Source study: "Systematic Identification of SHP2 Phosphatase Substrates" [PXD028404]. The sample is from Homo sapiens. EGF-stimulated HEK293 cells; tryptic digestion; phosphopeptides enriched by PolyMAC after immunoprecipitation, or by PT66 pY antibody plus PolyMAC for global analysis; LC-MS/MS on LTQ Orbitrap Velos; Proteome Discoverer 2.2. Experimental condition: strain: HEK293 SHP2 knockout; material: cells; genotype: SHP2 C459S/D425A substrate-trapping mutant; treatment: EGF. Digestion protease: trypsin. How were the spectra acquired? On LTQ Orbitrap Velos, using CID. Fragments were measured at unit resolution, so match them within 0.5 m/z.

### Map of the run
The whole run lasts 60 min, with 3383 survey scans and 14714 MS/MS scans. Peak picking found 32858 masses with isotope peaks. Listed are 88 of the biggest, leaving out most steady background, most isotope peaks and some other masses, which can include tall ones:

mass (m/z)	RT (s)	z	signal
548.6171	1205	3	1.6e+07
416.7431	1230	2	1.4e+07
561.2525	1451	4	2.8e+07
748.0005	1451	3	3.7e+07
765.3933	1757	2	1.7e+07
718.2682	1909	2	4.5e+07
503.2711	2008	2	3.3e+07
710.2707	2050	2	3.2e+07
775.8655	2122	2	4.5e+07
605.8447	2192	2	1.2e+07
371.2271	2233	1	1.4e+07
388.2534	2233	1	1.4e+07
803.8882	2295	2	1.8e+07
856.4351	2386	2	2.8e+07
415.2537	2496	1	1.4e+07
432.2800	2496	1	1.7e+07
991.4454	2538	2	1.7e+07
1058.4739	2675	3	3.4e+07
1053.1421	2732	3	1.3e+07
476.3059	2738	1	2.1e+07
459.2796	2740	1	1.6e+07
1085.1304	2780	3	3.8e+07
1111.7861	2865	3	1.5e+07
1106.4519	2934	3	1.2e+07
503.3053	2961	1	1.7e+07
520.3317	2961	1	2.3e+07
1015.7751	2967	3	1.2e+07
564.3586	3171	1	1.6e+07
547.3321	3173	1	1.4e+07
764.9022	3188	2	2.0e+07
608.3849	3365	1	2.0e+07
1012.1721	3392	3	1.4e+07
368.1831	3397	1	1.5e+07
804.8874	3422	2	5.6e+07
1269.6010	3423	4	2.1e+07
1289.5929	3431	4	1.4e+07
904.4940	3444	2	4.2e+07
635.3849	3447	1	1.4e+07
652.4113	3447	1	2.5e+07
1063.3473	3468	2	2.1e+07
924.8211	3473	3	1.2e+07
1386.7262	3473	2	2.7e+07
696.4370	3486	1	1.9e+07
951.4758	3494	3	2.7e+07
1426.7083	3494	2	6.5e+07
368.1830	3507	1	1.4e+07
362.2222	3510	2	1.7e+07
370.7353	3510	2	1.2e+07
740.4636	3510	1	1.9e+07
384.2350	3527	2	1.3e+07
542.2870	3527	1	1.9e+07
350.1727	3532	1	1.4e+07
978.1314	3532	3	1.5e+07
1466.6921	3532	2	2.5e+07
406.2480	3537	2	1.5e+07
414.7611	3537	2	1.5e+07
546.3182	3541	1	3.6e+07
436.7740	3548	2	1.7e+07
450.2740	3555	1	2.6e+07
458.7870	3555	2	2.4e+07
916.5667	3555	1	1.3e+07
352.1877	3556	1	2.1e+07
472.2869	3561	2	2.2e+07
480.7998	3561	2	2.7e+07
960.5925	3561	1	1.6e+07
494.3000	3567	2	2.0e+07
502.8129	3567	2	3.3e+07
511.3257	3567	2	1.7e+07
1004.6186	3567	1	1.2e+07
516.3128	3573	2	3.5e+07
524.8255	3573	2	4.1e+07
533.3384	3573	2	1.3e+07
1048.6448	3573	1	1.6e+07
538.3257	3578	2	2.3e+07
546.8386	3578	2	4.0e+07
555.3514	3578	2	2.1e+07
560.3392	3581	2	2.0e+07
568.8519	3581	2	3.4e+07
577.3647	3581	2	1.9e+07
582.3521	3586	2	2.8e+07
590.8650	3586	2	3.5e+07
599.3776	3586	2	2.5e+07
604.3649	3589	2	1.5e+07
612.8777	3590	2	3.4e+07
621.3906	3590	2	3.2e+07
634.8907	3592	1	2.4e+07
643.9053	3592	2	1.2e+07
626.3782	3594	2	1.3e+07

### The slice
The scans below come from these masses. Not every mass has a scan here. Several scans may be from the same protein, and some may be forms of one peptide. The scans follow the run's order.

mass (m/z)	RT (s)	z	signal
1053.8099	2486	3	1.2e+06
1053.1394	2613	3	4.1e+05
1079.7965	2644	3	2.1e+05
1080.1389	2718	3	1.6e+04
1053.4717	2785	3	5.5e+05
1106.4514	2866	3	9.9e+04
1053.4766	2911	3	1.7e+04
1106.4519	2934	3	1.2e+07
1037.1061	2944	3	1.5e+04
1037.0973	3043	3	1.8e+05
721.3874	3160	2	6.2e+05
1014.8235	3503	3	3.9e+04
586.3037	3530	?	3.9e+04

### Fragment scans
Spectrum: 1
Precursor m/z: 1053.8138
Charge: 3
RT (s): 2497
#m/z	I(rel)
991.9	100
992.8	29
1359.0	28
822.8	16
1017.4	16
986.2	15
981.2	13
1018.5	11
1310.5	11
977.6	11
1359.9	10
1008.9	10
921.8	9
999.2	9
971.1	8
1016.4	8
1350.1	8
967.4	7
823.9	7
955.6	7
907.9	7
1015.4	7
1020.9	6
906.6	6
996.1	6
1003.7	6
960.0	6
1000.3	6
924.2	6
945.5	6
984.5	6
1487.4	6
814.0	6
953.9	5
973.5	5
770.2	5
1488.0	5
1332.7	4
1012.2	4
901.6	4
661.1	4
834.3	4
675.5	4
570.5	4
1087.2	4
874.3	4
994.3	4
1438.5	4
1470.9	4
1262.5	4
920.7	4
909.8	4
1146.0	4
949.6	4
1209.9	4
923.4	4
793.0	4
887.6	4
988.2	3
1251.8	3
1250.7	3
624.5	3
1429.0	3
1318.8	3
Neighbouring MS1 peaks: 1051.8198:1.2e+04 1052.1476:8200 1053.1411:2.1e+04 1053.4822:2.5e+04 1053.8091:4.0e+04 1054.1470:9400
Candidates:
  IAPC[+57.0215]PS[+79.9663]QDSLYSDPLDSTSAQAGEGVQRK at M+2 (35%)
  IAPC[+57.0215]PSQDSLY[+79.9663]SDPLDSTSAQAGEGVQRK at M+2 (20%)
  IAPC[+57.0215]PSQDS[+79.9663]LYSDPLDSTSAQAGEGVQRK at M+2 (15%)
  IAPC[+57.0215]PSQDSLYS[+79.9663]DPLDSTSAQAGEGVQRK at M+2 (15%)
Same sequence; the site is what is uncertain.
Peak annotations, taking the likeliest candidate: 822.8 (y16 2+); 834.3 (b7); 991.9 (y27 3+); 1008.9 (b19-H3PO4 2+); 1310.5 (y24 2+); 1318.8 (y13); 1359.0 (y25 2+); 1487.4 (y27 2+)

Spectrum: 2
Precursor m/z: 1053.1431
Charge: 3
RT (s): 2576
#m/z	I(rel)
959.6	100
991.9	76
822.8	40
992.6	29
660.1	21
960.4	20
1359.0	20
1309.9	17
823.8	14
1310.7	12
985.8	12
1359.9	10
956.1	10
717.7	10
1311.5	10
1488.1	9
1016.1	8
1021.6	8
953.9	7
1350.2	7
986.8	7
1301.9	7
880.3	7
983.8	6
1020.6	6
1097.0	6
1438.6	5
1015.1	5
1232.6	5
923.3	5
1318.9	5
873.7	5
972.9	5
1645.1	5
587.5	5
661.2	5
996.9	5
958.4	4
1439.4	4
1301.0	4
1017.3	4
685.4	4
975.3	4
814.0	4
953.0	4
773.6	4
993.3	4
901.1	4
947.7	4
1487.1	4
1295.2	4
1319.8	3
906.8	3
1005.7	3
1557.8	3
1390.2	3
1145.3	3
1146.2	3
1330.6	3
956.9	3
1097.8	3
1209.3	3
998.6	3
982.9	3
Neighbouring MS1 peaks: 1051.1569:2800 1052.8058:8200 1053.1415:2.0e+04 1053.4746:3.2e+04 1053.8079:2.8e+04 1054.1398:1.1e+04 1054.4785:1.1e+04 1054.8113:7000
Candidates:
  IAPC[+57.0215]PSQDSLY[+79.9663]SDPLDSTSAQAGEGVQRK (45%)
  IAPC[+57.0215]PSQDS[+79.9663]LYSDPLDSTSAQAGEGVQRK (25%)
  IAPC[+57.0215]PSQDSLYS[+79.9663]DPLDSTSAQAGEGVQRK (20%)
  IAPC[+57.0215]PS[+79.9663]QDSLYSDPLDSTSAQAGEGVQRK (5%)
Same sequence; the site is what is uncertain.
Peak annotations, taking the likeliest candidate: 587.5 (y5); 660.1 (y13 2+); 717.7 (y14 2+); 822.8 (y16 2+); 959.6 (y26 3+); 991.9 (y27 3+); 1145.3 (y21 2+); 1309.9 (y24 2+); 1359.0 (y25 2+); 1438.6 (y26 2+); 1487.1 (y27 2+)

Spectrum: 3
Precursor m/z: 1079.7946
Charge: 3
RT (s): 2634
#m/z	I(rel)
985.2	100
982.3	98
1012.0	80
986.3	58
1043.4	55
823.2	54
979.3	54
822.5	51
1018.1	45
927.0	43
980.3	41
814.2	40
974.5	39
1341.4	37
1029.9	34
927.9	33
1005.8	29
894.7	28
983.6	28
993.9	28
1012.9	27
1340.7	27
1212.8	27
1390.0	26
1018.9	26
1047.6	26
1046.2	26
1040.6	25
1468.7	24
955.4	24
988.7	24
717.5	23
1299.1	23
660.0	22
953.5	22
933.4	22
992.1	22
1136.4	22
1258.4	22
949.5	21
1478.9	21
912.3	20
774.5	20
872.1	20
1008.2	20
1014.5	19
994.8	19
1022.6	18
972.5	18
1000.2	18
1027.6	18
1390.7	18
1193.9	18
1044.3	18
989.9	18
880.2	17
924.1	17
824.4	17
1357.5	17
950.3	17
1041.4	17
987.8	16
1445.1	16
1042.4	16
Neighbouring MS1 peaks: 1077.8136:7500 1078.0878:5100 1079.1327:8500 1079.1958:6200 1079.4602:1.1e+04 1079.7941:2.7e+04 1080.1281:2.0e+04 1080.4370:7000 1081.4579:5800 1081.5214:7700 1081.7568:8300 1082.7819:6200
Candidates:
  IAPC[+57.0215]PS[+79.9663]QDS[+79.9663]LYSDPLDSTSAQAGEGVQRK (35%)
  IAPC[+57.0215]PS[+79.9663]QDSLYS[+79.9663]DPLDSTSAQAGEGVQRK (15%)
  IAPC[+57.0215]PS[+79.9663]QDSLY[+79.9663]SDPLDSTSAQAGEGVQRK (15%)
  IAPC[+57.0215]PSQDS[+79.9663]LY[+79.9663]SDPLDSTSAQAGEGVQRK (10%)
Same sequence; the site is what is uncertain.
Peak annotations, taking the likeliest candidate: 660.0 (y13 2+); 717.5 (y14 2+); 822.5 (y16 2+); 880.2 (y17 2+); 949.5 (b8); 972.5 (y9); 1043.4 (y10); 1044.3 (y10 isotope); 1047.6 (precursor-H3PO4 3+); 1212.8 (b23-H3PO4 2+); 1478.9 (y26 2+)

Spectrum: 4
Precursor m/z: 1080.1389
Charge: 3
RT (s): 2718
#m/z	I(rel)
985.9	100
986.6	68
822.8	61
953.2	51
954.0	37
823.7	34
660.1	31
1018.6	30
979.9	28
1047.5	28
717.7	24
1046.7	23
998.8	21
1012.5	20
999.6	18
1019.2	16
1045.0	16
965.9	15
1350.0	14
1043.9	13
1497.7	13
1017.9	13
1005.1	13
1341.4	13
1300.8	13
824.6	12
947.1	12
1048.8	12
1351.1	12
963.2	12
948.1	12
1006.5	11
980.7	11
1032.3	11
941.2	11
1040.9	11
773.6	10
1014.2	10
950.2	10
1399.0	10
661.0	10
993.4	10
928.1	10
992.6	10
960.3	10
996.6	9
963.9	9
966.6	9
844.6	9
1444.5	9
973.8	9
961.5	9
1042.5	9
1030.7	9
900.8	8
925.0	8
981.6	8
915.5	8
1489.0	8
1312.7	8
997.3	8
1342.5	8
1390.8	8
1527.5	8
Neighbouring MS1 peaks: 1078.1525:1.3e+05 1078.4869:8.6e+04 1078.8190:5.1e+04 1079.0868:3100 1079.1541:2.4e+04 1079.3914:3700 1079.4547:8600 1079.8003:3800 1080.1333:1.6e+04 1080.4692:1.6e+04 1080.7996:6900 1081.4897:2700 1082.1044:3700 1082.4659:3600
Candidates:
  IAPC[+57.0215]PS[+79.9663]QDSLYS[+79.9663]DPLDSTSAQAGEGVQRK at M+1 (30%)
  IAPC[+57.0215]PSQDS[+79.9663]LYS[+79.9663]DPLDSTSAQAGEGVQRK at M+1 (15%)
  IAPC[+57.0215]PS[+79.9663]QDSLY[+79.9663]SDPLDSTSAQAGEGVQRK at M+1 (10%)
  IAPC[+57.0215]PS[+79.9663]QDS[+79.9663]LYSDPLDSTSAQAGEGVQRK at M+1 (5%)
Same sequence; the site is what is uncertain.
Peak annotations, taking the likeliest candidate: 660.1 (y13 2+); 717.7 (y14 2+); 822.8 (y16 2+); 844.6 (y8); 960.3 (b16 2+); 963.9 (y18 2+); 1018.6 (y27 3+); 1045.0 (y19 2+); 1047.5 (precursor-H3PO4 3+); 1312.7 (b11); 1350.0 (y24 2+); 1527.5 (y27 2+)

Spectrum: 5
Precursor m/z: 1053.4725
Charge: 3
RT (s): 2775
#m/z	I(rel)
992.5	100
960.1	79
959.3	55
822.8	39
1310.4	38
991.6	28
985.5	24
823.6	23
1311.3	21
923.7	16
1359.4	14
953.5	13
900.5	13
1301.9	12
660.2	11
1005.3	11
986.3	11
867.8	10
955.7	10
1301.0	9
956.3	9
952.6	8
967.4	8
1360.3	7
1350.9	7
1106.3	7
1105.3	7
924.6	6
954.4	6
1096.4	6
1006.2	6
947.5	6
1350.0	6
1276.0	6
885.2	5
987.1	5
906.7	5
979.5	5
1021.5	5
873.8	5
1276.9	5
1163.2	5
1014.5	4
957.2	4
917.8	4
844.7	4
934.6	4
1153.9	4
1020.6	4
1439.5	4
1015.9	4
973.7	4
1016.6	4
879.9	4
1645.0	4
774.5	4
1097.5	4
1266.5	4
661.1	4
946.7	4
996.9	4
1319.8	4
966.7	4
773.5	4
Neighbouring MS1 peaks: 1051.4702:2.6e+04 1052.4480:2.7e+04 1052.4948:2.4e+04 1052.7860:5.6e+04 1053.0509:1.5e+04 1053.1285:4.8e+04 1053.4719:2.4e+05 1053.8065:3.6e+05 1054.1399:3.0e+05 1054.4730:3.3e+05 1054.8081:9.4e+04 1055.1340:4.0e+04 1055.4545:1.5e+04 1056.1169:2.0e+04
Candidates:
  IAPC[+57.0215]PSQDS[+79.9663]LYSDPLDSTSAQAGEGVQRK at M+1 (35%)
  IAPC[+57.0215]PSQDSLY[+79.9663]SDPLDSTSAQAGEGVQRK at M+1 (20%)
  IAPC[+57.0215]PS[+79.9663]QDSLYSDPLDSTSAQAGEGVQRK at M+1 (15%)
Same sequence; the site is what is uncertain.
Peak annotations, taking the likeliest candidate: 660.2 (y13 2+); 773.5 (y7); 822.8 (y16 2+); 879.9 (y17 2+); 923.7 (y18 2+); 959.3 (y27-H3PO4 3+ or y26 3+); 1005.3 (y19 2+ or b18-H2O 2+); 1014.5 (b18 2+); 1266.5 (y23 2+); 1301.0 (y24-H2O 2+); 1310.4 (y24 2+)

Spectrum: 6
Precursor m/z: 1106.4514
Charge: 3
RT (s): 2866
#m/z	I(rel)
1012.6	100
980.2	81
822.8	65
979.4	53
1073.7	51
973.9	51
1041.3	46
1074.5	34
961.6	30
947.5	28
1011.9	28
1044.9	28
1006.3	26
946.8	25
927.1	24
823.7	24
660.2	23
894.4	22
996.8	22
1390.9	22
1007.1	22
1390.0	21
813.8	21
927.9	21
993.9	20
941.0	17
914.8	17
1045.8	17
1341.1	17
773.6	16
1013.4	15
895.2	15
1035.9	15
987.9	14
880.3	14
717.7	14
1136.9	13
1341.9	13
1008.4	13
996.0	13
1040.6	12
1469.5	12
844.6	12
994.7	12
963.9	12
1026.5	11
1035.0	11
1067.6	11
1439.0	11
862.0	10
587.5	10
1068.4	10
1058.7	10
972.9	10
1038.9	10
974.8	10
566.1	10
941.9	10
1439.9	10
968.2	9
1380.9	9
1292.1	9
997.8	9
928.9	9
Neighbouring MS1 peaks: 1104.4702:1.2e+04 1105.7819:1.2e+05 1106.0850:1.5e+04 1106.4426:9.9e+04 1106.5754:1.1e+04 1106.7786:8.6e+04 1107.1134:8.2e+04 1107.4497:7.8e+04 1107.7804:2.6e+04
Candidates:
  IAPC[+57.0215]PS[+79.9663]QDS[+79.9663]LYS[+79.9663]DPLDSTSAQAGEGVQRK (75%)
  IAPC[+57.0215]PS[+79.9663]QDS[+79.9663]LY[+79.9663]SDPLDSTSAQAGEGVQRK (10%)
Same sequence; the site is what is uncertain.
Peak annotations, taking the likeliest candidate: 587.5 (y5); 717.7 (y14 2+); 822.8 (y16 2+); 844.6 (y8); 880.3 (y17 2+); 980.2 (y26-H3PO4 3+); 996.0 (y19-H3PO4 2+); 1012.6 (y27-H3PO4 3+ or y26 3+); 1026.5 (y10-NH3); 1035.0 (b17-H2O 2+); 1044.9 (y19 2+); 1073.7 (precursor-H3PO4 3+); 1390.0 (y24 2+)

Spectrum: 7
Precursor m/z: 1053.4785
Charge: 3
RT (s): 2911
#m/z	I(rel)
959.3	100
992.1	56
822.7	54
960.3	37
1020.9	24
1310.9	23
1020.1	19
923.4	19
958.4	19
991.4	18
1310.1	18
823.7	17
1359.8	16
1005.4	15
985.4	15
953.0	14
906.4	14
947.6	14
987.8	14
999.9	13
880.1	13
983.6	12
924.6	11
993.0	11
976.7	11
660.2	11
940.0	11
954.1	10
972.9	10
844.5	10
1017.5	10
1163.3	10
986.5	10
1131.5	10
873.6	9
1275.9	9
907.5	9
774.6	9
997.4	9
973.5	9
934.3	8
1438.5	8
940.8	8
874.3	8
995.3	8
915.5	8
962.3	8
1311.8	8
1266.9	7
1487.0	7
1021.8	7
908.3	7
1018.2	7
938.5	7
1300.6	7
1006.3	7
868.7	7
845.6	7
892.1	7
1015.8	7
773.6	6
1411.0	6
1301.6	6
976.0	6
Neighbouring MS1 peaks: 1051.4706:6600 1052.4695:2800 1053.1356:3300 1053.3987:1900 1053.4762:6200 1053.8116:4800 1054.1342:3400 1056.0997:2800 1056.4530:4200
Candidates:
  IAPC[+57.0215]PS[+79.9663]QDSLYSDPLDSTSAQAGEGVQRK at M+1 (50%)
  IAPC[+57.0215]PSQDS[+79.9663]LYSDPLDSTSAQAGEGVQRK at M+1 (25%)
  IAPC[+57.0215]PSQDSLY[+79.9663]SDPLDSTSAQAGEGVQRK at M+1 (10%)
Same sequence; the site is what is uncertain.
Peak annotations, taking the likeliest candidate: 773.6 (y7); 822.7 (y16 2+); 844.5 (y8); 845.6 (y8 isotope); 880.1 (y17 2+); 923.4 (y18 2+); 938.5 (b9-H3PO4); 959.3 (y27-H3PO4 3+ or y26 3+); 992.1 (y27 3+); 1005.4 (y19 2+ or b18-H2O 2+); 1015.8 (y28 3+); 1020.9 (precursor-H3PO4 3+); 1131.5 (b10-H2O); 1300.6 (y13-H2O); 1310.1 (y24 2+); 1438.5 (y26 2+ or y27-H3PO4 2+); 1487.0 (y27 2+)

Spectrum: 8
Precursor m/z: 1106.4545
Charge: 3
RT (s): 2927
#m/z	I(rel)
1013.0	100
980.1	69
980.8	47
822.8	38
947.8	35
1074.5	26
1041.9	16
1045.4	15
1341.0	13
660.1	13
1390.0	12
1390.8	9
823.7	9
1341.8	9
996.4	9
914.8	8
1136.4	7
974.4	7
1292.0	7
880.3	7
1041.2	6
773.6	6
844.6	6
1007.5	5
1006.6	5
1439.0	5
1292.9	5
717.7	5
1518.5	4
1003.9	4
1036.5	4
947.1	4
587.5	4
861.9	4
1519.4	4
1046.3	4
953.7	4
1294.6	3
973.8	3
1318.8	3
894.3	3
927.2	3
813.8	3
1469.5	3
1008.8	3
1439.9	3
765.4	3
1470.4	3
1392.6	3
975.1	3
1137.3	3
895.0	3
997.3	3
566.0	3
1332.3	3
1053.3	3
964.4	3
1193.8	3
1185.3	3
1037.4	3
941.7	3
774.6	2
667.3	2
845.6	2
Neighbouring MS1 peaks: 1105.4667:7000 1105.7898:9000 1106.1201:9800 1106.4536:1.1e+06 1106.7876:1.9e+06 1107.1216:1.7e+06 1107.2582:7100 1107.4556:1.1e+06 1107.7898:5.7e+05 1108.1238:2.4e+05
Candidates:
  IAPC[+57.0215]PS[+79.9663]QDS[+79.9663]LYS[+79.9663]DPLDSTSAQAGEGVQRK (65%)
  IAPC[+57.0215]PS[+79.9663]QDSLY[+79.9663]S[+79.9663]DPLDSTSAQAGEGVQRK (15%)
  IAPC[+57.0215]PS[+79.9663]QDS[+79.9663]LY[+79.9663]SDPLDSTSAQAGEGVQRK (10%)
Same sequence; the site is what is uncertain.
Peak annotations, taking the likeliest candidate: 587.5 (y5); 660.1 (y13 2+); 773.6 (y7); 774.6 (y7 isotope); 822.8 (y16 2+); 844.6 (y8); 845.6 (y8 isotope); 980.1 (y26-H3PO4 3+); 996.4 (y19-H3PO4 2+); 1013.0 (y26 3+); 1294.6 (b11-H3PO4); 1318.8 (y13); 1341.0 (y24-H3PO4 2+); 1390.0 (y24 2+ or y25-H3PO4 2+); 1392.6 (b11)

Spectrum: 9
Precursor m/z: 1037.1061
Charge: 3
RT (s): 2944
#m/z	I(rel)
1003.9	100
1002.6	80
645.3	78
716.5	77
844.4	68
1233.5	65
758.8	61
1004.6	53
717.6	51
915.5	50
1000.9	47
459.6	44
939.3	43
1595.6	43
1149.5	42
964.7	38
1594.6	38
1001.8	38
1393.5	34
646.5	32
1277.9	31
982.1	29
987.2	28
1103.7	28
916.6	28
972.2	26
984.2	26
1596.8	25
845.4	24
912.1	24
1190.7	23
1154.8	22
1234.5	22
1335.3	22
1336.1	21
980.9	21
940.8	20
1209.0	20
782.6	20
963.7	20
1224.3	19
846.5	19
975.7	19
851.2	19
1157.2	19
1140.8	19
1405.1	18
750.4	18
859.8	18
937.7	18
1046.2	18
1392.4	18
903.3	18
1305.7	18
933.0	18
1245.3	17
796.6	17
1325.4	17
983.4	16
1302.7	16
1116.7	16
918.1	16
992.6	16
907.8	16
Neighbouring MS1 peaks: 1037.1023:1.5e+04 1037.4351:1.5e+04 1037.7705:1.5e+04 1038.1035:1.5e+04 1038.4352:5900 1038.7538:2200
Candidates:
  IAPC[+57.0215]PS[+79.9663]QDSLY[+79.9663]SDPLDSTSAQAGEGVQR (40%)
  IAPC[+57.0215]PS[+79.9663]QDS[+79.9663]LYSDPLDSTSAQAGEGVQR (15%)
  IAPC[+57.0215]PSQDS[+79.9663]LY[+79.9663]SDPLDSTSAQAGEGVQR (15%)
  IAPC[+57.0215]PS[+79.9663]QDSLYS[+79.9663]DPLDSTSAQAGEGVQR (10%)
Same sequence; the site is what is uncertain.
Peak annotations, taking the likeliest candidate: 459.6 (y4); 645.3 (y6); 646.5 (y6 isotope); 716.5 (y7); 758.8 (y15 2+); 844.4 (y8); 845.4 (y8 isotope); 859.8 (y17 2+); 903.3 (b15 2+); 915.5 (y9); 916.6 (y9 isotope); 980.9 (y18 2+); 1002.6 (y10); 1003.9 (b17 2+); 1004.6 (precursor-H3PO4 3+); 1103.7 (y11); 1149.5 (b10); 1190.7 (y12); 1224.3 (b22-H2O 2+); 1233.5 (b22 2+); 1305.7 (y13); 1392.4 (b11); 1594.6 (b13); 1595.6 (b13 isotope)

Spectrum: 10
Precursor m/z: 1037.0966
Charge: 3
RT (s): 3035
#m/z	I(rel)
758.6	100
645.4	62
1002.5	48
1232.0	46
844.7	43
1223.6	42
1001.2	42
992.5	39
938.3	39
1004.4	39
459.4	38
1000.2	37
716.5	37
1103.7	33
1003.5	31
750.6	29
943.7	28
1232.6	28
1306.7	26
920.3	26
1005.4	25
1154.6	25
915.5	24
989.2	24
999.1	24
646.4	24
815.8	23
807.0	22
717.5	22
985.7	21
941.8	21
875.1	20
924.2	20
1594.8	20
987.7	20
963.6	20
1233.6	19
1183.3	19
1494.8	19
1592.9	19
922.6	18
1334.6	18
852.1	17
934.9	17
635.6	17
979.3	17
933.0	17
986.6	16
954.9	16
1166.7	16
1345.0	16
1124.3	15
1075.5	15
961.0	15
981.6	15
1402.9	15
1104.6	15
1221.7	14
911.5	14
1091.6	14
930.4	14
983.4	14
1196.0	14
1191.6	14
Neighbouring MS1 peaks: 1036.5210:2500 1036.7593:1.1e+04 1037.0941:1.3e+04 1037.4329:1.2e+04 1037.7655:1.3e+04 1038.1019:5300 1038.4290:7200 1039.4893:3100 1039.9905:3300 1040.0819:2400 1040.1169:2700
Candidates:
  IAPC[+57.0215]PSQDS[+79.9663]LY[+79.9663]SDPLDSTSAQAGEGVQR (20%)
  IAPC[+57.0215]PS[+79.9663]QDSLY[+79.9663]SDPLDSTSAQAGEGVQR (20%)
  IAPC[+57.0215]PS[+79.9663]QDS[+79.9663]LYSDPLDSTSAQAGEGVQR (15%)
  IAPC[+57.0215]PSQDS[+79.9663]LYS[+79.9663]DPLDSTSAQAGEGVQR (15%)
Same sequence; the site is what is uncertain.
Peak annotations, taking the likeliest candidate: 459.4 (y4); 645.4 (y6); 646.4 (y6 isotope); 716.5 (y7); 717.5 (y7 isotope); 758.6 (y15 2+); 807.0 (y16-H2O 2+); 844.7 (y8); 911.5 (b16-H3PO4 2+); 915.5 (y9); 1002.5 (y10); 1003.5 (y10 isotope); 1103.7 (y11); 1104.6 (y11 isotope); 1334.6 (y24 2+); 1594.8 (b13)

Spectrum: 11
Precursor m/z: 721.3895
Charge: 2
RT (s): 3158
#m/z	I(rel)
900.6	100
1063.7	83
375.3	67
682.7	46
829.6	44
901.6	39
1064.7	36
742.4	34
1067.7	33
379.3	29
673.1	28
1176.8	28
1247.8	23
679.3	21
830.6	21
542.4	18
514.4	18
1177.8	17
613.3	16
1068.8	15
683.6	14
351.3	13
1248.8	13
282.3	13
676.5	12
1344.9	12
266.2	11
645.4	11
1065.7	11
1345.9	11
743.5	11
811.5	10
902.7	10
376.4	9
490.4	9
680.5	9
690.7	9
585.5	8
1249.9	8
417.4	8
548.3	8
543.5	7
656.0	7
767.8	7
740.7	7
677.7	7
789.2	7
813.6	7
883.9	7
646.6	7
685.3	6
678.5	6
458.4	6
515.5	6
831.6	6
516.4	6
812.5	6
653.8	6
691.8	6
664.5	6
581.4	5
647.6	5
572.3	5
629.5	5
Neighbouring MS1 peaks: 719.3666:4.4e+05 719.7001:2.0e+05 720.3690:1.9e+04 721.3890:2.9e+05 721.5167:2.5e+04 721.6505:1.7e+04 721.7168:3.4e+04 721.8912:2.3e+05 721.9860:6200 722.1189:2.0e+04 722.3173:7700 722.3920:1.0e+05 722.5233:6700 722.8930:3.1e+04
Candidates:
  PPALYAEPLDSLR (99%)
Peak annotations: 266.2 (b3); 351.3 (a4); 375.3 (y3); 376.4 (y3 isotope); 379.3 (b4); 490.4 (y4); 514.4 (a5); 542.4 (b5); 543.5 (b5 isotope); 585.5 (y5-H2O or a6); 613.3 (b6); 673.1 (y12 2+); 742.4 (b7); 743.5 (b7 isotope); 811.5 (y7-H2O); 829.6 (y7); 830.6 (y7 isotope); 900.6 (y8); 901.6 (y8 isotope); 1063.7 (y9); 1064.7 (y9 isotope); 1067.7 (b10); 1068.8 (b10 isotope); 1176.8 (y10); 1177.8 (y10 isotope); 1247.8 (y11); 1248.8 (y11 isotope); 1344.9 (y12); 1345.9 (y12 isotope)

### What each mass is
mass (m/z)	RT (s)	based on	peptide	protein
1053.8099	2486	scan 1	IAPC[+57.0215]PS[+79.9663]QDSLYSDPLDSTSAQAGEGVQRK at M+2 (site uncertain)	DOK1
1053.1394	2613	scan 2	IAPC[+57.0215]PSQDSLY[+79.9663]SDPLDSTSAQAGEGVQRK (site uncertain)	DOK1
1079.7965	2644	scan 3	IAPC[+57.0215]PS[+79.9663]QDS[+79.9663]LYSDPLDSTSAQAGEGVQRK (only a guess)	DOK1, if the peptide is right
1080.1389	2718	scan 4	IAPC[+57.0215]PS[+79.9663]QDSLYS[+79.9663]DPLDSTSAQAGEGVQRK at M+1 (only a guess)	DOK1, if the peptide is right
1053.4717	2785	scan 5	IAPC[+57.0215]PSQDS[+79.9663]LYSDPLDSTSAQAGEGVQRK at M+1 (only a guess)	DOK1, if the peptide is right
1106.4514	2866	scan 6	IAPC[+57.0215]PS[+79.9663]QDS[+79.9663]LYS[+79.9663]DPLDSTSAQAGEGVQRK (site uncertain)	DOK1
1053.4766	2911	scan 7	IAPC[+57.0215]PS[+79.9663]QDSLYSDPLDSTSAQAGEGVQRK at M+1 (site uncertain)	DOK1
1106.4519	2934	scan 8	IAPC[+57.0215]PS[+79.9663]QDS[+79.9663]LYS[+79.9663]DPLDSTSAQAGEGVQRK (site uncertain)	DOK1
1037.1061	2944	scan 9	IAPC[+57.0215]PS[+79.9663]QDSLY[+79.9663]SDPLDSTSAQAGEGVQR (site uncertain)	DOK1
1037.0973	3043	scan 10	IAPC[+57.0215]PSQDS[+79.9663]LY[+79.9663]SDPLDSTSAQAGEGVQR (only a guess)	DOK1, if the peptide is right
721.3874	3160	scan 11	PPALYAEPLDSLR	DOK1
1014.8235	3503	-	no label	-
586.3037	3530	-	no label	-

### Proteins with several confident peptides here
- Scans 1, 2, 6, 7, 8, 9 and 11: 3 peptides of Docking protein 1 (DOK1, Q99704). These scans cover residues 292-333 of its 481 residues. Scans 3, 4, 5 and 10 may belong here too.